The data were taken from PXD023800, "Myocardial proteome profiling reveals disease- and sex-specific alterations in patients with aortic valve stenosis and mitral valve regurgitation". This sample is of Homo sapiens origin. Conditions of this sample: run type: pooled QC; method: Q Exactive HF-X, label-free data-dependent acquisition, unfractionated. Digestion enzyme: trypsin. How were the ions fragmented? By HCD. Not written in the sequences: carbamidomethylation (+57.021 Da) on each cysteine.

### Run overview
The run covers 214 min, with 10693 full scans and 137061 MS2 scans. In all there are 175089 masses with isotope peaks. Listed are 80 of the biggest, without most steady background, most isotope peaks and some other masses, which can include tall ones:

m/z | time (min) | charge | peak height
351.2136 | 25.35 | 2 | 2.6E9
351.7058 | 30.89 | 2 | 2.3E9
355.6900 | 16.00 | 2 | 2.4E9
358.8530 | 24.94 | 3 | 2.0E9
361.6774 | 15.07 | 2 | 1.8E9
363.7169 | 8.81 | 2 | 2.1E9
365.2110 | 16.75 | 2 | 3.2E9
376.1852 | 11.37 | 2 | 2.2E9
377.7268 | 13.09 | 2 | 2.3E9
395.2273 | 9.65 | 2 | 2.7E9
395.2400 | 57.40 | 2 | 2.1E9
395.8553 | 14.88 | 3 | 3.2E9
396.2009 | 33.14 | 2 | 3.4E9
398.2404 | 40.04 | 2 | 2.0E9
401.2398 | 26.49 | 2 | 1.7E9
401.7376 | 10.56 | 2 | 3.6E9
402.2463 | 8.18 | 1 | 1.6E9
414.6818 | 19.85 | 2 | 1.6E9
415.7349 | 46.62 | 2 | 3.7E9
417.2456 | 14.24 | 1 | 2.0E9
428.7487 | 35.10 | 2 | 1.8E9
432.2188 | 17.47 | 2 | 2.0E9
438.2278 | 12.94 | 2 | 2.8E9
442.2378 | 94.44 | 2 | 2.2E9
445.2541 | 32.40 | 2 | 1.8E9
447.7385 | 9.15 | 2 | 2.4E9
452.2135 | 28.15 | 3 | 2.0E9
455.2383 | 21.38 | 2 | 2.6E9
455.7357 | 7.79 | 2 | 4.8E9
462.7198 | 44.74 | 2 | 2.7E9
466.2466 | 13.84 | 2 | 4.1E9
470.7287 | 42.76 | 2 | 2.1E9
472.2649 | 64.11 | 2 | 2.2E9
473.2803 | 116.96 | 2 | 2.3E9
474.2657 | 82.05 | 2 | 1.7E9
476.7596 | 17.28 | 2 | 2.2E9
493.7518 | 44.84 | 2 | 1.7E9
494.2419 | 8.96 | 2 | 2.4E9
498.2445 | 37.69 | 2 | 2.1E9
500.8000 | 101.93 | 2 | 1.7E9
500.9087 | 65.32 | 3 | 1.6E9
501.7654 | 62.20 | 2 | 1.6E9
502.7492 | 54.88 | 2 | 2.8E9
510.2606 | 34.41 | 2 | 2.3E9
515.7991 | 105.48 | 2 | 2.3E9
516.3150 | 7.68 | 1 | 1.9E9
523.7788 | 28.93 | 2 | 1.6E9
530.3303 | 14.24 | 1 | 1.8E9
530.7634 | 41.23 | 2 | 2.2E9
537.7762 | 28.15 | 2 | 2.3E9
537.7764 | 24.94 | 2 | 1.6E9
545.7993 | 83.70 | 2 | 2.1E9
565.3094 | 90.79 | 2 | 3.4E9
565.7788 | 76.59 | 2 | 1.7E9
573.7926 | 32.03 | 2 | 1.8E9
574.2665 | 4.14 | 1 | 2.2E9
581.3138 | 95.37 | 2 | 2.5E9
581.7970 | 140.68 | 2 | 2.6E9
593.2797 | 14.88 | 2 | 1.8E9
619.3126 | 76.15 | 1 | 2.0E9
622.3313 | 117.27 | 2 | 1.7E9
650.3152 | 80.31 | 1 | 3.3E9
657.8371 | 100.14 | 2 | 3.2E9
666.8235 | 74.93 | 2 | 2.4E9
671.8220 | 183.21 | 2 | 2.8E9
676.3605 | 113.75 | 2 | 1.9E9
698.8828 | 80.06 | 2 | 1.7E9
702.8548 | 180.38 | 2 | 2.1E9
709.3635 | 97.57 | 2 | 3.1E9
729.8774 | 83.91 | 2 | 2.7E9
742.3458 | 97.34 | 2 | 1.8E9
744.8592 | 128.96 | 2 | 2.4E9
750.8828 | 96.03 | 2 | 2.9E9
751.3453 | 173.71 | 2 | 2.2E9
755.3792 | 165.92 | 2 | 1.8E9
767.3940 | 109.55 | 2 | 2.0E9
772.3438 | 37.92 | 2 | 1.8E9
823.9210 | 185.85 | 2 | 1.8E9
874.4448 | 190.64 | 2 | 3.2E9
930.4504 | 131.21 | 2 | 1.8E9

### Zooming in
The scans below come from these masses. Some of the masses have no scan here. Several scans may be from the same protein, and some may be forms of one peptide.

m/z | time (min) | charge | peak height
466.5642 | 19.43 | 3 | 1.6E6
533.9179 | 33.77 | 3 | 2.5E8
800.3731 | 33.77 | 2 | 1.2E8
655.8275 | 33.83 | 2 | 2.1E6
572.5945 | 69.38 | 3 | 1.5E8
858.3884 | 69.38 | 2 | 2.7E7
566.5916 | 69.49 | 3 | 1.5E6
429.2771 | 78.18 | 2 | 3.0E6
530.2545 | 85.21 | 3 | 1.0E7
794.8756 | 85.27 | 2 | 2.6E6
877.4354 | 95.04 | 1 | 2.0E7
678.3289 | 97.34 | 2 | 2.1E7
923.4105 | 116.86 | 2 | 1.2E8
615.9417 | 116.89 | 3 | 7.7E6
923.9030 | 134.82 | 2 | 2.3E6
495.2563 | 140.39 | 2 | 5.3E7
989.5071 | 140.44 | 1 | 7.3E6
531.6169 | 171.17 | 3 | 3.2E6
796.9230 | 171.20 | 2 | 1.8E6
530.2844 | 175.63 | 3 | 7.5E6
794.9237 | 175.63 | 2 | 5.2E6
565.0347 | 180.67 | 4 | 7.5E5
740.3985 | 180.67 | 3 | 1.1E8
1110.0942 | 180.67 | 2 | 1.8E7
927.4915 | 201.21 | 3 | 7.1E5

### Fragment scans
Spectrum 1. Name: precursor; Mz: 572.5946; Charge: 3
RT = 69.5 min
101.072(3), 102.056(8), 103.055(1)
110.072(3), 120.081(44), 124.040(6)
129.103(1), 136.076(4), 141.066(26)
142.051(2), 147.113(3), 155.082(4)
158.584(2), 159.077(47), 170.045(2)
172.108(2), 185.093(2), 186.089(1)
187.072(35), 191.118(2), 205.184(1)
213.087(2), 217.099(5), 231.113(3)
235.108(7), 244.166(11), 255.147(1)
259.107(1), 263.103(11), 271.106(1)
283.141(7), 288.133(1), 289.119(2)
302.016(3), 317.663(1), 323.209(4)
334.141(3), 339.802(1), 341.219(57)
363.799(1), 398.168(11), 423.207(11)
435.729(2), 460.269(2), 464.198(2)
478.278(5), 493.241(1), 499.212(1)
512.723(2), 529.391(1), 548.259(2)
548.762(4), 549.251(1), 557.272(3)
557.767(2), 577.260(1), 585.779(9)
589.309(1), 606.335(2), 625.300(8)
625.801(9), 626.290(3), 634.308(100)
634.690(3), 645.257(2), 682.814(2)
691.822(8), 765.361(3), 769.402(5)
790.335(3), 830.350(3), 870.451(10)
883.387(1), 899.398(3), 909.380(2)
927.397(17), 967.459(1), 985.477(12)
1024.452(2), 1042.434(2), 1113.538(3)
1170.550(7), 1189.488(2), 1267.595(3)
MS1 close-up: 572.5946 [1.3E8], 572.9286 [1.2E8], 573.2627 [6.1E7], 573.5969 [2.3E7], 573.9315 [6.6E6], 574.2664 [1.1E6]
Fragment matches: y1 at 147.113 | y2 at 244.166 | y3 at 341.219 | y4 at 478.278 | y5 at 606.335 | y6 at 769.402 | y7 at 870.451 | y7(2+) at 435.729 | y8 at 985.477 | y8(2+) at 493.241 | y9 at 1113.538 | y9(2+) at 557.272 | y10 at 1170.550 | y10(2+) at 585.779 | y11 at 1267.595 | y11(2+) at 634.308 | y12(2+) at 691.822 | y13(2+) at 765.361 | b2 at 187.072 | b3 at 334.141 | y1-H2O at 129.103 | y3-H2O at 323.209 | y4-H2O at 460.269 | y5-NH3 at 589.309 | y8-H2O at 967.459 | y9-H2O(2+) at 548.259 | y9-NH3(2+) at 548.762 | y10-NH3(2+) at 577.260 | y11-H2O(2+) at 625.300 | y11-NH3(2+) at 625.801 | y12-H2O(2+) at 682.814 | a2 at 159.077 | internal PG at 155.082 | internal DP-CO at 185.093 | internal GQ at 186.089 | internal DP at 213.087 | internal FD-CO at 235.108 | internal FD at 263.103 | internal PGQ at 283.141 | internal DPGQ at 398.168 | internal PGQDT at 499.212 | imm(Q) at 101.072 | imm(E) at 102.056 | imm(H) at 110.072 | imm(F) at 120.081 | imm(Y) at 136.076
Suggested sequence: GEFDPGQDTYQHPPK
Estimated confidence: very high, 99%

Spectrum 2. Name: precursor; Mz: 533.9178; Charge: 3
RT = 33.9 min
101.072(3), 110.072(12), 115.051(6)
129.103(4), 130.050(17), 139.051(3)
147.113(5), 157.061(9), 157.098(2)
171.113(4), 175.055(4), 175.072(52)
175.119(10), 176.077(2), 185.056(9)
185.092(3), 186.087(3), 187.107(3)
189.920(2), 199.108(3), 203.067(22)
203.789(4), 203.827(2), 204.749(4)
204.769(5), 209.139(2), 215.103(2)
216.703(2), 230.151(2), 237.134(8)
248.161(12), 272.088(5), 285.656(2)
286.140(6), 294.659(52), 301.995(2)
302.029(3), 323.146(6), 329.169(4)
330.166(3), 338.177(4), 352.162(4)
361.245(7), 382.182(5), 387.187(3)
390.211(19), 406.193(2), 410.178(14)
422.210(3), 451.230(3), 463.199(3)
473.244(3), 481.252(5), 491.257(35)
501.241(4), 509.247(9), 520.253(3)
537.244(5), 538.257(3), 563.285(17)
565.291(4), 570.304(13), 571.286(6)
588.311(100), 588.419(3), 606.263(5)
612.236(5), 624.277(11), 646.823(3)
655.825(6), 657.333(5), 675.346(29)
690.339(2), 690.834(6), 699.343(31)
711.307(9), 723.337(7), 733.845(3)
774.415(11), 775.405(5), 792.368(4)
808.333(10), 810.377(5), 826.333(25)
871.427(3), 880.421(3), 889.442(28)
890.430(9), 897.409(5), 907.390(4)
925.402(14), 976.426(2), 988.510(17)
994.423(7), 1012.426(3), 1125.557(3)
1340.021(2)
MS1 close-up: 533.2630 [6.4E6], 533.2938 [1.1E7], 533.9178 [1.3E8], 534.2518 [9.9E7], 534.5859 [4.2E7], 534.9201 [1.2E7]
Fragment matches: y1 at 175.119 | y3 at 390.211 | y4 at 491.257 | y5 at 588.311 | y5(2+) at 294.659 | y6 at 675.346 | y6(2+) at 338.177 | y7 at 774.415 | y8 at 889.442 | y9 at 988.510 | y10 at 1125.557 | y10(2+) at 563.285 | y12(2+) at 655.825 | y13(2+) at 699.343 | b2 at 203.067 | b6 at 612.236 | b7 at 711.307 | b8 at 826.333 | b9 at 925.402 | b9(2+) at 463.199 | b10 at 1012.426 | y4-H2O at 473.244 | y5-H2O at 570.304 | y5-NH3 at 571.286 | y5-H2O(2+) at 285.656 | y5-NH3(2+) at 286.140 | y6-H2O at 657.333 | y6-H2O(2+) at 329.169 | y8-H2O at 871.427 | y12-H2O(2+) at 646.823 | y13-H2O(2+) at 690.339 | y13-NH3(2+) at 690.834 | y14-H2O(2+) at 733.845 | b2-H2O at 185.056 | b3-H2O at 272.088 | b8-H2O at 808.333 | b9-H2O at 907.390 | b10-H2O at 994.423 | a2 at 175.072 | a9 at 897.409 | internal SP-CO at 157.098 | internal PT-CO at 171.113 | internal SP at 185.092 | internal GQ at 186.087 | internal VS at 187.107 | internal PT at 199.108 | internal HV-CO at 209.139 | internal VD at 215.103 | internal HV at 237.134 | internal GQH at 323.146 | internal HVD at 352.162 | internal SGQH at 410.178 | internal HVDV at 451.230 | imm(Q) at 101.072 | imm(H) at 110.072 | a2 iso1 at 176.077
Suggested sequence: DSSGQHVDVSPTSQR
Estimated confidence: very high, 99%

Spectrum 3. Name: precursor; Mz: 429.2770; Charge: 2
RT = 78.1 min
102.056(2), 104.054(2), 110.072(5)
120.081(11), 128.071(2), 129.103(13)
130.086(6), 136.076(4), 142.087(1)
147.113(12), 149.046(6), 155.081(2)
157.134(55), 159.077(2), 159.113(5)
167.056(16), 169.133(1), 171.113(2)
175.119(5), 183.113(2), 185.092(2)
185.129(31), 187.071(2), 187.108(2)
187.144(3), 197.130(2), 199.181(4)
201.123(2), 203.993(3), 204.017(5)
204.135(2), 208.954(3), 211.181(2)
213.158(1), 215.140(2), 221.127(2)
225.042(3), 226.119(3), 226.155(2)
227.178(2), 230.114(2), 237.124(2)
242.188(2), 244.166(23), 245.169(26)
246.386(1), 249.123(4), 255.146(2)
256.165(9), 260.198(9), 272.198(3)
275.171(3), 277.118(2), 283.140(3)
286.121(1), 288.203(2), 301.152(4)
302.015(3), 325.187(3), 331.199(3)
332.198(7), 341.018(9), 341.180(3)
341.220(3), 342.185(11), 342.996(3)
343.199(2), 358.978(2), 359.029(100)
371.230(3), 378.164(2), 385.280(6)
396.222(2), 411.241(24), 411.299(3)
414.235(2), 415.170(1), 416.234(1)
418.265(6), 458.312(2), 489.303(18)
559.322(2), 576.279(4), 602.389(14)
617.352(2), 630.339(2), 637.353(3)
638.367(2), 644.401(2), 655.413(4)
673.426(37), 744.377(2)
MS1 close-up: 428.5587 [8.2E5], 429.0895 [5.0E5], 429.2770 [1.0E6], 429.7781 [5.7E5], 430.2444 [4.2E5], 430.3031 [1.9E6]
Fragment matches: y1 at 147.113 | y2 at 260.198 | y4 at 418.265 | y5 at 489.303 | y6 at 602.389 | y7 at 673.426 | b2 at 185.129 | b3 at 256.165 | y1-H2O at 129.103 | y1-NH3 at 130.086 | y2-H2O at 242.188 | y4-NH3(2+) at 201.123 | y7-H2O at 655.413 | a2 at 157.134 | internal AGT at 230.114 | internal IAGT at 343.199
Suggested sequence: ALAIAGTLK
Estimated confidence: very high, 99%

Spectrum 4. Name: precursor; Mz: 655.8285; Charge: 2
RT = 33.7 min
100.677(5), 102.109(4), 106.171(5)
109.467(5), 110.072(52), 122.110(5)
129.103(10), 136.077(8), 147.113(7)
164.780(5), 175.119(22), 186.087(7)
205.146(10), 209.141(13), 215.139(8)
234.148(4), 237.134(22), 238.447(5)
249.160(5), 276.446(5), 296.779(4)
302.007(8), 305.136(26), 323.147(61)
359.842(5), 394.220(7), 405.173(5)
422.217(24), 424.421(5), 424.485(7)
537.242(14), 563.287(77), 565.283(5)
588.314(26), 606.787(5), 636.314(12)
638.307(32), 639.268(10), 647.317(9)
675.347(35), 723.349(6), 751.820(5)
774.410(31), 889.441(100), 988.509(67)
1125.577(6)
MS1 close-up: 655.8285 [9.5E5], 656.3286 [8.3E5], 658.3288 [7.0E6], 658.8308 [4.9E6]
Relative to scan 2, the neutral mass is about 289.09 Da lighter. Recurring here: that scan's y1, y5, y6, y7, y8, y9, y10 and y10(2+). Moved by the same mass: scan 2's b6 to 323.147 (b3 here), b7 to 422.217 (b4 here), b8 to 537.242 (b5 here), b9 to 636.314 (b6 here), b10 to 723.349 (b7 here).
Fragment matches: y1 at 175.119 | y5 at 588.314 | y6 at 675.347 | y7 at 774.410 | y8 at 889.441 | y9 at 988.509 | y10 at 1125.577 | y10(2+) at 563.287 | b2 at 186.087 | b3 at 323.147 | b4 at 422.217 | b5 at 537.242 | b6 at 636.314 | b7 at 723.349 | b3-H2O at 305.136 | a4 at 394.220 | precursor-NH3(2+) at 647.317 | internal HV-CO at 209.141 | internal HV at 237.134 | imm(H) at 110.072
Suggested sequence: GQHVDVSPTSQR
Estimated confidence: very high, 99%

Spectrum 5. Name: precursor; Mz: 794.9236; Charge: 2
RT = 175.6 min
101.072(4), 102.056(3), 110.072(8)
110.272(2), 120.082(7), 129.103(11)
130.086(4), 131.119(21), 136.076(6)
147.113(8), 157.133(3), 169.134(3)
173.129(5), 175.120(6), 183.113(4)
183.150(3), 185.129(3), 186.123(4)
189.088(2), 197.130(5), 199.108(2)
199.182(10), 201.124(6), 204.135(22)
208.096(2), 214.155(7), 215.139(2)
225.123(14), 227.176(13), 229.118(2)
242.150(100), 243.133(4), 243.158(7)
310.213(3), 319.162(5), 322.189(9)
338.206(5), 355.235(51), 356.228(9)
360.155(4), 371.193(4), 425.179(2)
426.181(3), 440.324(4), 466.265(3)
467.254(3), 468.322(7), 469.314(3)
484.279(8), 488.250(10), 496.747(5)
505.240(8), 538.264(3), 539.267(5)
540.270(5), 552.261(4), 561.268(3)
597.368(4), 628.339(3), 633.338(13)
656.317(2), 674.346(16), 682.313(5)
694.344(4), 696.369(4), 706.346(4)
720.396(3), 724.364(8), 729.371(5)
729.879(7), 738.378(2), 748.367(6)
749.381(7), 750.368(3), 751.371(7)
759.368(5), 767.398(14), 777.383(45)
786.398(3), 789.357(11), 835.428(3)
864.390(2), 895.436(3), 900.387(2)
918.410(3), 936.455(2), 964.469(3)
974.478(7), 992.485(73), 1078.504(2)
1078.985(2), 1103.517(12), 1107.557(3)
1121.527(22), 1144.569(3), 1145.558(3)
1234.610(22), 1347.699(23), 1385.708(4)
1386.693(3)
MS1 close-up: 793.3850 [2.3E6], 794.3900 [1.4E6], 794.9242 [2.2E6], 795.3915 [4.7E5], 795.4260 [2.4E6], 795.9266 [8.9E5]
Fragment matches: y1 at 147.113 | y2 at 204.135 | y3 at 319.162 | y4 at 505.240 | y5 at 633.338 | y6 at 748.367 | y7 at 895.436 | y8 at 992.485 | y8(2+) at 496.747 | y9 at 1121.527 | y9(2+) at 561.268 | y10 at 1234.610 | y11 at 1347.699 | y11(2+) at 674.346 | y12(2+) at 738.378 | b2 at 242.150 | b3 at 355.235 | b4 at 468.322 | b5 at 597.368 | b11 at 1385.708 | y1-H2O at 129.103 | y1-NH3 at 130.086 | y2-H2O at 186.123 | y8-H2O at 974.478 | y9-H2O at 1103.517 | y9-H2O(2+) at 552.261 | y12-H2O(2+) at 729.371 | b2-NH3 at 225.123 | b3-NH3 at 338.206 | a2 at 214.155 | a4 at 440.324 | internal LL-CO at 199.182 | internal LE-CO at 215.139 | internal LL at 227.176 | internal LE at 243.133 | internal PFD at 360.155 | internal QLLE at 484.279 | internal PFDK at 488.250 | internal PFDKWD at 789.357 | imm(Q) at 101.072 | imm(E) at 102.056 | imm(F) at 120.082 | y12-H2O(2+) iso1 at 729.879
Suggested sequence: LQLLEPFDKWDGK
Estimated confidence: very high, 99%

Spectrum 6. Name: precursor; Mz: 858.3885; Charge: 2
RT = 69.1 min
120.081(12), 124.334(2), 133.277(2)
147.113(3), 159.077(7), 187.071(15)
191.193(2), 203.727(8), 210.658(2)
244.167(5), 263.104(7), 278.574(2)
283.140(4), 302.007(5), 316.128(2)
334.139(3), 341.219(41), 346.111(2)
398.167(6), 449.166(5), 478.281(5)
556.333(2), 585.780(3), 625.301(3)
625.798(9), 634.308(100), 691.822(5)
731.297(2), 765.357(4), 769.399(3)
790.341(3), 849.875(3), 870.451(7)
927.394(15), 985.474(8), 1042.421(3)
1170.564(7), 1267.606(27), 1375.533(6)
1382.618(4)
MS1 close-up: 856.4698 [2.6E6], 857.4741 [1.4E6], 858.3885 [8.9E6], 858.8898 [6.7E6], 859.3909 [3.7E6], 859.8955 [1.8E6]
The same neutral mass as scan 1, in a different charge state and at about the same time. Recurring here: scan 1's y7, y8, y10, y10(2+), y11, y11(2+), y12(2+) and y13(2+).
Fragment matches: y1 at 147.113 | y2 at 244.167 | y3 at 341.219 | y4 at 478.281 | y6 at 769.399 | y7 at 870.451 | y8 at 985.474 | y10 at 1170.564 | y10(2+) at 585.780 | y11 at 1267.606 | y11(2+) at 634.308 | y12 at 1382.618 | y12(2+) at 691.822 | y13(2+) at 765.357 | b2 at 187.071 | b3 at 334.139 | b4 at 449.166 | b7 at 731.297 | b12 at 1375.533 | y11-H2O(2+) at 625.301 | y11-NH3(2+) at 625.798 | b3-H2O at 316.128 | a2 at 159.077 | precursor-NH3(2+) at 849.875 | internal FD at 263.104 | internal PGQ at 283.140 | internal DPGQ at 398.167 | imm(F) at 120.081
Suggested sequence: GEFDPGQDTYQHPPK
Estimated confidence: very high, 99%

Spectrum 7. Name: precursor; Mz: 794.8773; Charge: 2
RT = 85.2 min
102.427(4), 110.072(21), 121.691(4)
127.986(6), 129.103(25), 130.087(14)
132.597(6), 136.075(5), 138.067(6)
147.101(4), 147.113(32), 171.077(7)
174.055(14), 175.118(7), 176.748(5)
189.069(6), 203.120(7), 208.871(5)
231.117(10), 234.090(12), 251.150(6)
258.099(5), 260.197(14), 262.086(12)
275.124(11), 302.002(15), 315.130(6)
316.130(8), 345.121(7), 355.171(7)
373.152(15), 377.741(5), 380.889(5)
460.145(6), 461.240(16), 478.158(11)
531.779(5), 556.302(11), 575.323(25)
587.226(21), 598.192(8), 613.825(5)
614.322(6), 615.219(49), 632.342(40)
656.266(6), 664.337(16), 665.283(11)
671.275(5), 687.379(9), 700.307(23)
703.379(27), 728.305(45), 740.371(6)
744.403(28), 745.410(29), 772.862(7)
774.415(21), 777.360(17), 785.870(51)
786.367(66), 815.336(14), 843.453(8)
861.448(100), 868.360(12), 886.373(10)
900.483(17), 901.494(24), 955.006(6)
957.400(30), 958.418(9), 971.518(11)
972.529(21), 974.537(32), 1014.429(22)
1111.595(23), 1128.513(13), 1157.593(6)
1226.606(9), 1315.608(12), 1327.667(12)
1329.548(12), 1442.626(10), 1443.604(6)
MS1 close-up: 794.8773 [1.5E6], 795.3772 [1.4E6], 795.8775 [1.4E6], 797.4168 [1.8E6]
Fragment matches: y1 at 147.113 | y2 at 260.197 | y4 at 575.323 | y5 at 632.342 | y6 at 703.379 | y7 at 774.415 | y8 at 861.448 | y9 at 974.537 | y10 at 1111.595 | y10(2+) at 556.302 | y11 at 1226.606 | y12 at 1327.667 | y12(2+) at 664.337 | b2 at 262.086 | b4 at 478.158 | b5 at 615.219 | b6 at 728.305 | b7 at 815.336 | b8 at 886.373 | b9 at 957.400 | b10 at 1014.429 | b12 at 1329.548 | b12(2+) at 665.283 | b13 at 1442.626 | y1-H2O at 129.103 | y1-NH3 at 130.087 | y3-NH3 at 461.240 | b3-H2O at 345.121 | b4-H2O at 460.145 | b8-H2O at 868.360 | a2 at 234.090 | a5 at 587.226 | a6 at 700.307 | precursor-H2O(2+) at 785.870 | precursor-NH3(2+) at 786.367 | internal HI at 251.150 | internal PW(diox) at 316.130 | internal GPW(diox) at 373.152 | imm(H) at 110.072
Suggested sequence: CTTDHISAAGPW(diox)LK
Estimated confidence: high, 90%

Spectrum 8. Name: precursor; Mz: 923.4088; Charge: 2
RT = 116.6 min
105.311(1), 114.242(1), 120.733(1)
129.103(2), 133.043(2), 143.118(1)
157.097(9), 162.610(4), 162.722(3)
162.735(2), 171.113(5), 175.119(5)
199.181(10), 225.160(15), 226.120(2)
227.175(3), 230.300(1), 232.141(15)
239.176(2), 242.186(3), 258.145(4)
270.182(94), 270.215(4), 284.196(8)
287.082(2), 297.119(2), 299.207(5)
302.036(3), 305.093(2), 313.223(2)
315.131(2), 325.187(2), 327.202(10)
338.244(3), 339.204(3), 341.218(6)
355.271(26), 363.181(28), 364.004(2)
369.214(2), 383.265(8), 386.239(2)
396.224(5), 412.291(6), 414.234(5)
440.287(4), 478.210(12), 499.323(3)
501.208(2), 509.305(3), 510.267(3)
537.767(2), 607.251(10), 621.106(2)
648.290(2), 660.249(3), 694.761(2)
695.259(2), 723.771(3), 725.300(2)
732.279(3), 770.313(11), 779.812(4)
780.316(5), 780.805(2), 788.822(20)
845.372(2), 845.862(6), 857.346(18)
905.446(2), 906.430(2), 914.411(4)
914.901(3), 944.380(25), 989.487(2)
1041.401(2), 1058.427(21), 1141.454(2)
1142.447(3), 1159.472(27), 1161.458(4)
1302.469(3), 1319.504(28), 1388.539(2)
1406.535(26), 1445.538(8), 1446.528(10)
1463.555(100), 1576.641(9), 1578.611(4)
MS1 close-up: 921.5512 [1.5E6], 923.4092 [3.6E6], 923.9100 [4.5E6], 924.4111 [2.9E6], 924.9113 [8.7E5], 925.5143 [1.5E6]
Fragment matches: y1 at 175.119 | y2 at 232.141 | y3 at 363.181 | y4 at 478.210 | y5 at 607.251 | y6 at 770.313 | y7 at 857.346 | y8 at 944.380 | y9 at 1058.427 | y10 at 1159.472 | y11 at 1319.504 | y11(2+) at 660.249 | y12 at 1406.535 | y13 at 1463.555 | y13(2+) at 732.279 | y14 at 1576.641 | y14(2+) at 788.822 | y15(2+) at 845.372 | b2 at 157.097 | b3 at 270.182 | b4 at 383.265 | b5 at 440.287 | y9-NH3 at 1041.401 | y10-H2O at 1141.454 | y10-NH3 at 1142.447 | y11-NH3 at 1302.469 | y12-H2O(2+) at 694.761 | y12-NH3(2+) at 695.259 | y13-H2O at 1445.538 | y13-NH3 at 1446.528 | y13-NH3(2+) at 723.771 | y14-H2O(2+) at 779.812 | y14-NH3(2+) at 780.316 | b6-H2O at 509.305 | a2 at 129.103 | a3 at 242.186 | a4 at 355.271 | a5 at 412.291 | precursor-H2O(2+) at 914.411 | precursor-NH3(2+) at 914.901 | internal GL-CO at 143.118 | internal GL at 171.113 | internal LI-CO at 199.181 | internal LI at 227.175 | internal IGS at 258.145 | internal GLI at 284.196 | internal GSC-H2O at 287.082 | internal GSC at 305.093 | internal GLIG at 341.218 | imm(C(cam)) at 133.043
Suggested sequence: VGLIGSCTNSSYEDMGR
Estimated confidence: very high, 99%

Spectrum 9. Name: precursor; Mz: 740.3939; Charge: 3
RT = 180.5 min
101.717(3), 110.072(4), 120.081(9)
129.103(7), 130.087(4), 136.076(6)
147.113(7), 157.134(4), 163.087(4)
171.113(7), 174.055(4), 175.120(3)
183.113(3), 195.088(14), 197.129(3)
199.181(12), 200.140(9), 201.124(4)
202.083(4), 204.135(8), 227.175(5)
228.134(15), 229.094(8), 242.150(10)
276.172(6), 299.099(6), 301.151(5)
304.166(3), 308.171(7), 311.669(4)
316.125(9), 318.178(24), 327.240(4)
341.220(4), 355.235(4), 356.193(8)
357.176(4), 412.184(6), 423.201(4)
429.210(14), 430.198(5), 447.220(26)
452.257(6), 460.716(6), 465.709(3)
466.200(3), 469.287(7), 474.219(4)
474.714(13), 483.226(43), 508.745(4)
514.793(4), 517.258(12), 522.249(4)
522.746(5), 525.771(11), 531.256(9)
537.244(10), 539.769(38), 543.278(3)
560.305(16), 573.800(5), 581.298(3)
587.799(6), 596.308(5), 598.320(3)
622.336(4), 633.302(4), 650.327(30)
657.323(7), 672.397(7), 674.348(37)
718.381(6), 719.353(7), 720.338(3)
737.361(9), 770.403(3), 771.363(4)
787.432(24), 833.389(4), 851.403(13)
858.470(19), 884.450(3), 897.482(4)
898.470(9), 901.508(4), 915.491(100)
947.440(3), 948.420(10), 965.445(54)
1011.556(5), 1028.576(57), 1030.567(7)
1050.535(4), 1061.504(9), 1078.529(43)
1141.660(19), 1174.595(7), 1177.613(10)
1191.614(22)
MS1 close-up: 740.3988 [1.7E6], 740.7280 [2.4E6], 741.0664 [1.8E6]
Fragment matches: y1 at 147.113 | y2 at 204.135 | y3 at 318.178 | y4 at 447.220 | y5 at 560.305 | y6 at 674.348 | y7 at 787.432 | y8 at 858.470 | y9 at 915.491 | y10 at 1028.576 | y10(2+) at 514.793 | y11 at 1141.660 | b2 at 195.088 | b3 at 308.171 | b4 at 423.201 | b5 at 537.244 | b6 at 650.327 | b7 at 737.361 | b8 at 851.403 | b9 at 965.445 | b9(2+) at 483.226 | b10 at 1078.529 | b10(2+) at 539.769 | b11 at 1191.614 | b11(2+) at 596.308 | y1-H2O at 129.103 | y1-NH3 at 130.087 | y3-NH3 at 301.151 | y4-H2O at 429.210 | y4-NH3 at 430.198 | y5-NH3 at 543.278 | y6-NH3 at 657.323 | y7-NH3 at 770.403 | y9-H2O at 897.482 | y9-NH3 at 898.470 | y10-NH3 at 1011.556 | b6-NH3 at 633.302 | b7-H2O at 719.353 | b7-NH3 at 720.338 | b8-H2O at 833.389 | b9-H2O at 947.440 | b9-NH3 at 948.420 | b9-H2O(2+) at 474.219 | b9-NH3(2+) at 474.714 | b10-NH3 at 1061.504 | b10-NH3(2+) at 531.256 | b11-NH3 at 1174.595 | b11-NH3(2+) at 587.799 | a6 at 622.336 | a10 at 1050.535 | internal IG at 171.113 | internal IS-H2O at 183.113 | internal LL-CO at 199.181 | internal NI-CO at 200.140 | internal IS at 201.124 | internal SN at 202.083 | internal LL at 227.175 | internal NI at 228.134 | internal NN at 229.094 | internal IGA at 242.150 | internal SNN at 316.125 | internal NLL at 341.220 | internal LIGA at 355.235 | internal GAIN at 356.193 | internal NIE at 357.176 | imm(H) at 110.072
Suggested sequence: GHLDNISNNLLIGAINIENGK
Estimated confidence: high, 90%

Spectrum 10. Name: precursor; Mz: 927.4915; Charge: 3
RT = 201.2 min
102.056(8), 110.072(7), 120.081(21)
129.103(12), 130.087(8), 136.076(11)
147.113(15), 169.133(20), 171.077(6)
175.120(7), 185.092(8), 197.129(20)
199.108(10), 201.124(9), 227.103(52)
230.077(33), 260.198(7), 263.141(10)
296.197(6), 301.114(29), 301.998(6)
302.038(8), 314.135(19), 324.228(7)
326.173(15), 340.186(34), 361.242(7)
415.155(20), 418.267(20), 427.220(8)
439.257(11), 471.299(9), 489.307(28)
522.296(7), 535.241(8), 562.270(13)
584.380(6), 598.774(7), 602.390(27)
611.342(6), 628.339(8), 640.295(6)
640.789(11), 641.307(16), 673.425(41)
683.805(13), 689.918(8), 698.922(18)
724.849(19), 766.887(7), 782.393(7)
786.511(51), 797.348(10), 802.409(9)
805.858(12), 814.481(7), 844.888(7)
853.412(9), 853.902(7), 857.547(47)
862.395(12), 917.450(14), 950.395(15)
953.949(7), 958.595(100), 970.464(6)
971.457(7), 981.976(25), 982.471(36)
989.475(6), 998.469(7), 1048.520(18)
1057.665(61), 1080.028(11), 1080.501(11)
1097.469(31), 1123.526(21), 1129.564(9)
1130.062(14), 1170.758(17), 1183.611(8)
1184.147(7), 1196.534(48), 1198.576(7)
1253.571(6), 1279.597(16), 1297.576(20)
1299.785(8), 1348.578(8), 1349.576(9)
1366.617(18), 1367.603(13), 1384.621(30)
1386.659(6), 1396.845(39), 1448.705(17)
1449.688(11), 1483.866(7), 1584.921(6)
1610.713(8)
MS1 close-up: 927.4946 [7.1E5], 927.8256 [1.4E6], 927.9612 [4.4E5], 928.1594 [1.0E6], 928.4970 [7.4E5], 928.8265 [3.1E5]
Against scan 3, this peptide measures about 1922.91 Da heavier. Shared peaks include scan 3's y1, y2, y4, y5, y6 and y7.
Fragment matches: y1 at 147.113 | y2 at 260.198 | y3 at 361.242 | y4 at 418.267 | y5 at 489.307 | y6 at 602.390 | y7 at 673.425 | y8 at 786.511 | y9 at 857.547 | y10 at 958.595 | y11 at 1057.665 | y12 at 1170.758 | y13 at 1299.785 | y14 at 1396.845 | y14(2+) at 698.922 | y15 at 1483.866 | y16 at 1584.921 | b2 at 230.077 | b3 at 301.114 | b4 at 415.155 | b9 at 950.395 | b10 at 1097.469 | b11 at 1196.534 | b11(2+) at 598.774 | b12 at 1297.576 | b13 at 1384.621 | b15 at 1610.713 | b15(2+) at 805.858 | b16(2+) at 862.395 | y1-H2O at 129.103 | y1-NH3 at 130.087 | y4-NH3(2+) at 201.124 | y5-H2O at 471.299 | y6-H2O at 584.380 | y14-H2O(2+) at 689.918 | b12-H2O(2+) at 640.295 | b12-NH3(2+) at 640.789 | b13-H2O at 1366.617 | b13-NH3 at 1367.603 | b13-H2O(2+) at 683.805 | b15-NH3(2+) at 797.348 | b16-NH3(2+) at 853.902 | b18-NH3(2+) at 953.949 | b19-NH3(2+) at 989.475 | internal SP at 185.092 | internal PE-CO at 199.108 | internal PE at 227.103 | internal SPE at 314.135 | internal PEI at 340.186 | internal SPEI at 427.220 | internal PEIV at 439.257 | internal PEIVTA at 611.342 | imm(E) at 102.056 | imm(H) at 110.072 | imm(F) at 120.081
Suggested sequence: NDANPETHAFVTSPEIVTALAIAGTLK
Estimated confidence: very high, 99%

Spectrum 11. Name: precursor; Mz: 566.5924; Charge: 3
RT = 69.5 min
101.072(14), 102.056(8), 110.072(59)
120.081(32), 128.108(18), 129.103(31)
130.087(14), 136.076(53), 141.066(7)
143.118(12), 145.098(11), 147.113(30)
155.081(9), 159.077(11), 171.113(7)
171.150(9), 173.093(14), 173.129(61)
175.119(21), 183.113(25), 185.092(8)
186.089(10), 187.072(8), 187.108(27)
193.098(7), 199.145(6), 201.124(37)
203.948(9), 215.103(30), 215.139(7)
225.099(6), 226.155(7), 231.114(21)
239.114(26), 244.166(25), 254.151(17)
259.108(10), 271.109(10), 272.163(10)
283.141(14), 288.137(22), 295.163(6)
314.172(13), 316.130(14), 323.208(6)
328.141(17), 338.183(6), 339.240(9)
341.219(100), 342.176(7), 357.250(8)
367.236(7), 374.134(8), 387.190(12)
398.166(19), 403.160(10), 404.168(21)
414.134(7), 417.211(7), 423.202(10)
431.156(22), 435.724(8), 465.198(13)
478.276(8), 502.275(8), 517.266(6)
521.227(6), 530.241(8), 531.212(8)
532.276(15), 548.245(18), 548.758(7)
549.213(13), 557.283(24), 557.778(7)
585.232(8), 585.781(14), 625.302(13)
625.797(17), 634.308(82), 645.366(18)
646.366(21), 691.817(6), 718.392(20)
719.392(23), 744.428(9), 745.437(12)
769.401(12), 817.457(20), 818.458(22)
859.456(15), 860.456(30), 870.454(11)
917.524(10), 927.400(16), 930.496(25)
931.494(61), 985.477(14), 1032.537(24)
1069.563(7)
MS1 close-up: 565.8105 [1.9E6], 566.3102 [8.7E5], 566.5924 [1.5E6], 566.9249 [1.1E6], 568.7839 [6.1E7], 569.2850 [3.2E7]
Against scan 1, this peptide measures about 18.01 Da lighter. Shared peaks include scan 1's y3, y4, y6, y7, y7(2+), y8, y10(2+) and y11(2+).
Fragment matches: y1 at 147.113 | y2 at 244.166 | y3 at 341.219 | y3(2+) at 171.113 | y4 at 478.276 | y6 at 769.401 | y7 at 870.454 | y7(2+) at 435.724 | y8 at 985.477 | y10(2+) at 585.781 | y11(2+) at 634.308 | b2 at 187.072 | b4 at 431.156 | b6 at 585.232 | y1-H2O at 129.103 | y1-NH3 at 130.087 | y2-H2O at 226.155 | y3-H2O at 323.208 | y9-NH3(2+) at 548.758 | y11-H2O(2+) at 625.302 | y11-NH3(2+) at 625.797 | b3-H2O at 316.130 | a2 at 159.077 | a4 at 403.160 | internal PGQ at 283.141 | internal EFD(-h2o) at 374.134 | internal PGQD at 398.166 | imm(Q) at 101.072 | imm(E) at 102.056 | imm(H) at 110.072 | imm(F) at 120.081 | imm(Y) at 136.076
Suggested sequence: GEFD(-h2o)PGQDTYQHPPK
Estimated confidence: low, 55%
Not ruled out: GE(-h2o)FDPGQDTYQHPPK [very low, 25%]

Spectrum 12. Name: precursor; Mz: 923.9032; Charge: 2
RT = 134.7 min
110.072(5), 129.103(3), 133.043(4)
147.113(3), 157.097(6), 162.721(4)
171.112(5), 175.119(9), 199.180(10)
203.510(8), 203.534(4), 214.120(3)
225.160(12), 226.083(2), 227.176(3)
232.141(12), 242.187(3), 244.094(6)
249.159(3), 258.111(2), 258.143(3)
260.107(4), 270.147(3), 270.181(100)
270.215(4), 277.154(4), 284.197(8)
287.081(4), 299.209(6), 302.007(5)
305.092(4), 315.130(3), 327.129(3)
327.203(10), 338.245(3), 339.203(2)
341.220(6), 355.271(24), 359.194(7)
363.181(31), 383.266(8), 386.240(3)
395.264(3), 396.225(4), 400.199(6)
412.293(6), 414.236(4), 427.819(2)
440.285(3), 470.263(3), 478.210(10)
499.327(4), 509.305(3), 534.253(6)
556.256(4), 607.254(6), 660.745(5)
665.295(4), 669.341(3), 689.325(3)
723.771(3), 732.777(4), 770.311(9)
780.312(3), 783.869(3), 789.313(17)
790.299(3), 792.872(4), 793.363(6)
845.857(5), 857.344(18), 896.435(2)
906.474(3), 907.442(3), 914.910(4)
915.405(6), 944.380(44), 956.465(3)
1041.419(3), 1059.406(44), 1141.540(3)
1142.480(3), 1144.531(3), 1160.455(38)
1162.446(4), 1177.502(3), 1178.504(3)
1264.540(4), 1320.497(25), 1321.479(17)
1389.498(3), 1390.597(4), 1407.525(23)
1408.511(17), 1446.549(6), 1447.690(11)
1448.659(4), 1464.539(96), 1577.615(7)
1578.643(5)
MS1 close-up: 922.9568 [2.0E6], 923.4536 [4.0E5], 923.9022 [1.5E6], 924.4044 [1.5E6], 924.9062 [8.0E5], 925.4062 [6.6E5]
Relative to scan 8, this peptide measures about 0.99 Da heavier. Shared peaks include scan 8's y1, y2, y3, y4, y5, y6, y7 and y8. Moved by the same mass, divided by the ion's charge: that scan's y9 to 1059.406, y10 to 1160.455, y11 to 1320.497, y11(2+) to 660.745, y12 to 1407.525.
Fragment matches: y1 at 175.119 | y2 at 232.141 | y3 at 363.181 | y4 at 478.210 | y5 at 607.254 | y6 at 770.311 | y7 at 857.344 | y8 at 944.380 | y9 at 1059.406 | y10 at 1160.455 | y11 at 1320.497 | y11(2+) at 660.745 | y12 at 1407.525 | y13 at 1464.539 | y13(2+) at 732.777 | y14 at 1577.615 | y14(2+) at 789.313 | y15(2+) at 845.857 | b2 at 157.097 | b3 at 270.181 | b4 at 383.266 | b5 at 440.285 | y12-H2O at 1389.498 | y13-H2O(2+) at 723.771 | y14-H2O(2+) at 780.312 | b6-H2O at 509.305 | b7-H2O at 669.341 | a2 at 129.103 | a3 at 242.187 | a4 at 355.271 | a5 at 412.293 | internal GL at 171.112 | internal LI-CO at 199.180 | internal LI at 227.176 | internal IGS at 258.143 | internal GLI at 284.197 | internal GSC-H2O at 287.081 | internal GSC at 305.092 | internal GLIG at 341.220 | imm(C(cam)) at 133.043
Suggested sequence: VGLIGSCTN(deam)SSYEDMGR
Estimated confidence: very high, 99%

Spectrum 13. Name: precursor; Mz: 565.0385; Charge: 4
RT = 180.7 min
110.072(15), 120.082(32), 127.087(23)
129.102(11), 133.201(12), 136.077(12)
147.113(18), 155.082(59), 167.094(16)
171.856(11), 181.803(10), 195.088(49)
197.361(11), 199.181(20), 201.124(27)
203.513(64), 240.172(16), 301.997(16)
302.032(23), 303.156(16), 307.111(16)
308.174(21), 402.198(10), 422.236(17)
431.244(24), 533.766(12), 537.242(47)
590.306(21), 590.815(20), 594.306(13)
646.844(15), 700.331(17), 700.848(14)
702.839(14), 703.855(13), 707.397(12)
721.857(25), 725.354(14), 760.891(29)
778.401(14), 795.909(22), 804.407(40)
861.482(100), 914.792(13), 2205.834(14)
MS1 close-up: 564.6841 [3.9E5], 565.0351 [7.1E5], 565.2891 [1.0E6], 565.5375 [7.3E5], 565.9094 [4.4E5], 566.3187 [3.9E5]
Fragment matches: y1 at 147.113 | y10(2+) at 533.766 | y11(2+) at 590.306 | y12(2+) at 646.844 | y14(2+) at 760.891 | y15(2+) at 804.407 | b2 at 195.088 | b3 at 308.174 | b5 at 537.242 | y1-H2O at 129.102 | a2 at 167.094 | imm(H) at 110.072
Suggested sequence: GHLDNISNNLLIGAINIENGK and a calcium ion in place of two protons (+37.947 Da), position not fixed by the fragments
Estimated confidence: low, 40%

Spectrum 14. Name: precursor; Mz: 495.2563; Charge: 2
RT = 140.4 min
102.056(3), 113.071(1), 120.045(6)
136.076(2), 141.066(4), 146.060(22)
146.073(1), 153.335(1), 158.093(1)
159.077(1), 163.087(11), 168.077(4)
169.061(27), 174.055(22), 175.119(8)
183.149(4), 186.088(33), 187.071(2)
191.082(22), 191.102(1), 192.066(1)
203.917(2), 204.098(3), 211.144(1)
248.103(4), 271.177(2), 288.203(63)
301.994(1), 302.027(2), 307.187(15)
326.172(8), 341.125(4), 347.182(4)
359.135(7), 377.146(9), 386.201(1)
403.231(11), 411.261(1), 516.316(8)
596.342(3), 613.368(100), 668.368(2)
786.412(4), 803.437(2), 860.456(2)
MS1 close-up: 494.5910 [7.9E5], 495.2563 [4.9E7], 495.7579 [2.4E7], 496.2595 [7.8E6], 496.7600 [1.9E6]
Fragment matches: y1 at 175.119 | y2 at 288.203 | y3 at 403.231 | y4 at 516.316 | y5 at 613.368 | y5(2+) at 307.187 | y6 at 803.437 | y7 at 860.456 | b2 at 187.071 | b3 at 377.146 | y1-NH3 at 158.093 | y2-NH3 at 271.177 | y3-NH3 at 386.201 | y5-NH3 at 596.342 | y6-NH3 at 786.412 | b2-H2O at 169.061 | b3-H2O at 359.135 | a1 at 102.056 | a2 at 159.077 | internal PL-CO at 183.149 | internal PL at 211.144 | internal GW(kyn) at 248.103 | internal PLD at 326.172
Suggested sequence: EGW(kyn)PLDIR
Estimated confidence: high, 90%

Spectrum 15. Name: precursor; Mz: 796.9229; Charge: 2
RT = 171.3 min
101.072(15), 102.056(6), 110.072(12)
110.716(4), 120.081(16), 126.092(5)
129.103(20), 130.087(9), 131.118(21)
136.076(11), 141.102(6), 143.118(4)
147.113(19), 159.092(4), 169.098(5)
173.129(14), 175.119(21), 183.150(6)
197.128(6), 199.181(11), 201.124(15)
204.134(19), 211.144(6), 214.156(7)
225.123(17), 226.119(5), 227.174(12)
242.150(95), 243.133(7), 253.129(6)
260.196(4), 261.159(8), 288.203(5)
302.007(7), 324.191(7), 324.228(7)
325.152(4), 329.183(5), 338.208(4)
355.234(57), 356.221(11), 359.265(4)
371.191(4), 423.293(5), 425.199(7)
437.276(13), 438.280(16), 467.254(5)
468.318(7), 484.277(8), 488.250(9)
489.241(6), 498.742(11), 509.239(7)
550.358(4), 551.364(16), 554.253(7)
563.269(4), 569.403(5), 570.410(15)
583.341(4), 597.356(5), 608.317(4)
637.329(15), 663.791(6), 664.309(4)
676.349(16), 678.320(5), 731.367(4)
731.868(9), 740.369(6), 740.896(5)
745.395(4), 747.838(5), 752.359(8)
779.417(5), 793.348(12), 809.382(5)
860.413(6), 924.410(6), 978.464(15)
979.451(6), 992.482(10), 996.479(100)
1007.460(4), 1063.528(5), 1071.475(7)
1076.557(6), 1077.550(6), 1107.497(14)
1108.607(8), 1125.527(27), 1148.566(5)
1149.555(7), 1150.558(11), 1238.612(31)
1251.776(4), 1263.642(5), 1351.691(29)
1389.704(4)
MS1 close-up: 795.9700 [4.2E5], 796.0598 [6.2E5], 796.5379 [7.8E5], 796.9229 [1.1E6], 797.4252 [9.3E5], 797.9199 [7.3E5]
Against scan 5, this peptide measures about 4.00 Da heavier. Shared peaks include scan 5's b2, b3, b4, b5, y1 and y2. Moved by the same mass: that scan's b11 to 1389.704, y4 to 509.239, y5 to 637.329, y6 to 752.359, y8 to 996.479.
Fragment matches: y1 at 147.113 | y2 at 204.134 | y4 at 509.239 | y5 at 637.329 | y6 at 752.359 | y8 at 996.479 | y8(2+) at 498.742 | y9 at 1125.527 | y9(2+) at 563.269 | y10 at 1238.612 | y11 at 1351.691 | y11(2+) at 676.349 | y12(2+) at 740.369 | b2 at 242.150 | b3 at 355.234 | b4 at 468.318 | b5 at 597.356 | b11 at 1389.704 | y1-H2O at 129.103 | y1-NH3 at 130.087 | y8-H2O at 978.464 | y8-NH3 at 979.451 | y9-H2O(2+) at 554.253 | y12-H2O(2+) at 731.367 | y12-NH3(2+) at 731.868 | b2-NH3 at 225.123 | b3-NH3 at 338.208 | a2 at 214.156 | internal LL-CO at 199.181 | internal LL at 227.174 | internal LE at 243.133 | internal QLLE at 484.277 | internal PFDK at 488.250 | internal PFDKW(kyn) at 678.320 | internal PFDKW(kyn)D at 793.348 | imm(Q) at 101.072 | imm(E) at 102.056 | imm(F) at 120.081 | imm(W) at 159.092
Suggested sequence: LQLLEPFDKW(kyn)DGK
Estimated confidence: high, 90%

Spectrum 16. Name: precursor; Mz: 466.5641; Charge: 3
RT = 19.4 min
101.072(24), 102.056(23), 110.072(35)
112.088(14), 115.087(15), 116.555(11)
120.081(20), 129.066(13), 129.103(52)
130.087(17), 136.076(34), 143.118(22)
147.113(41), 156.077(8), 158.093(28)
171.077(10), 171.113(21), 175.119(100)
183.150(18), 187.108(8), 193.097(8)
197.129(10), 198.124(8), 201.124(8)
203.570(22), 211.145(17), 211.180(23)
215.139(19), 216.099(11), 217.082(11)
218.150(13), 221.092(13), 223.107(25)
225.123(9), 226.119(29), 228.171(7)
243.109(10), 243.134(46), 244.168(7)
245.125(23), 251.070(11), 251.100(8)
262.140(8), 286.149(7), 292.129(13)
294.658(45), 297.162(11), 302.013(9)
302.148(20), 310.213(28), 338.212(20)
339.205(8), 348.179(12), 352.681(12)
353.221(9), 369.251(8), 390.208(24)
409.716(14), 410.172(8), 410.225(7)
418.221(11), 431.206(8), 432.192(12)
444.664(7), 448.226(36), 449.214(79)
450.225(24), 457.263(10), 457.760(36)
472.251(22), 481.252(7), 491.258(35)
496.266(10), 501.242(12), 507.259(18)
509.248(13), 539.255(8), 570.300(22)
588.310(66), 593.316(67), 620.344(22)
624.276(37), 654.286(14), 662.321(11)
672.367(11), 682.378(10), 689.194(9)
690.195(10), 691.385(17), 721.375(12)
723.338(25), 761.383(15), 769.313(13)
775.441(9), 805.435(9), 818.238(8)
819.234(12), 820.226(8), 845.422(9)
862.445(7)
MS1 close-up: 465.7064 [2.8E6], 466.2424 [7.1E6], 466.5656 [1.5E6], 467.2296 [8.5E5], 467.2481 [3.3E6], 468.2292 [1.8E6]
Against scan 4, this peptide measures about 87.03 Da heavier. The peaks in common include that scan's y1 and y5. Moved by the same mass: scan 4's b3 to 410.172 (b4 here), b4 to 509.248 (b5 here), b5 to 624.276 (b6 here), b6 to 723.338 (b7 here).
Fragment matches: y1 at 175.119 | y3 at 390.208 | y4 at 491.258 | y5 at 588.310 | y5(2+) at 294.658 | b4 at 410.172 | b5 at 509.248 | b6 at 624.276 | b7 at 723.338 | y1-NH3 at 158.093 | y2-NH3 at 286.149 | y5-H2O at 570.300 | b11-H2O(2+) at 539.255 | a3 at 245.125 | a5 at 481.252 | imm(Q) at 101.072 | imm(H) at 110.072 | imm(R-NH3) at 112.088
Suggested sequence: SGQHVDVSPTSQR
Estimated confidence: very high, 99%

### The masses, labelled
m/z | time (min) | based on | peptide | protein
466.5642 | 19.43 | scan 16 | SGQHVDVSPTSQR | ACO2
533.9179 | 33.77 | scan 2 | DSSGQHVDVSPTSQR | ACO2
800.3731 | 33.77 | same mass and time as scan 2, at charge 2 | DSSGQHVDVSPTSQR | ACO2
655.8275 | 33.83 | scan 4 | GQHVDVSPTSQR | ACO2
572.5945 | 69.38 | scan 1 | GEFDPGQDTYQHPPK | ACO2
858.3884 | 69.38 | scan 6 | GEFDPGQDTYQHPPK | ACO2
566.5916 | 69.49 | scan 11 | GEFD(-h2o)PGQDTYQHPPK (uncertain) | ACO2, if the peptide is right
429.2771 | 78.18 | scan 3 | ALAIAGTLK | ACO2
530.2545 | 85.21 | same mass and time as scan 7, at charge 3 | CTTDHISAAGPW(diox)LK | ACO2
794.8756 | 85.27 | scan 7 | CTTDHISAAGPW(diox)LK | ACO2
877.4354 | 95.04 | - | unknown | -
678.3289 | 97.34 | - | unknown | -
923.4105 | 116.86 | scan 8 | VGLIGSCTNSSYEDMGR | ACO2
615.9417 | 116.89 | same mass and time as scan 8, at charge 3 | VGLIGSCTNSSYEDMGR | ACO2
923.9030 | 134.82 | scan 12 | VGLIGSCTN(deam)SSYEDMGR | ACO2
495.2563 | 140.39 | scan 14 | EGW(kyn)PLDIR | ACO2
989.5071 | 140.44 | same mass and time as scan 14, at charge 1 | EGW(kyn)PLDIR | ACO2
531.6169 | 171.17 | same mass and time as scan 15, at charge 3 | LQLLEPFDKW(kyn)DGK | ACO2
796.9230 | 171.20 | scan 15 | LQLLEPFDKW(kyn)DGK | ACO2
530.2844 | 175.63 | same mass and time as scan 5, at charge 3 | LQLLEPFDKWDGK | ACO2
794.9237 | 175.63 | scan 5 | LQLLEPFDKWDGK | ACO2
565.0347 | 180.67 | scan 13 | GHLDNISNNLLIGAINIENGK with a calcium ion in place of two protons (+37.947 Da) (unlocalised) (only a guess) | ACO2, if the peptide is right
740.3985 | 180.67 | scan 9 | GHLDNISNNLLIGAINIENGK | ACO2
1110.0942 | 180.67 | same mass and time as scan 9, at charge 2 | GHLDNISNNLLIGAINIENGK | ACO2
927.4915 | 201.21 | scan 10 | NDANPETHAFVTSPEIVTALAIAGTLK | ACO2

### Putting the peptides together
- Scans 1, 2, 3, 4, 5, 6, 7, 8, 9, 10, 12, 14, 15 and 16: 11 peptides of Aconitate hydratase, mitochondrial (ACO2, Q99798). These scans cover residues 371-395, 480-506, 535-577, 592-605 and 608-628 of its 780 residues. Scans 11 and 13 may belong here too.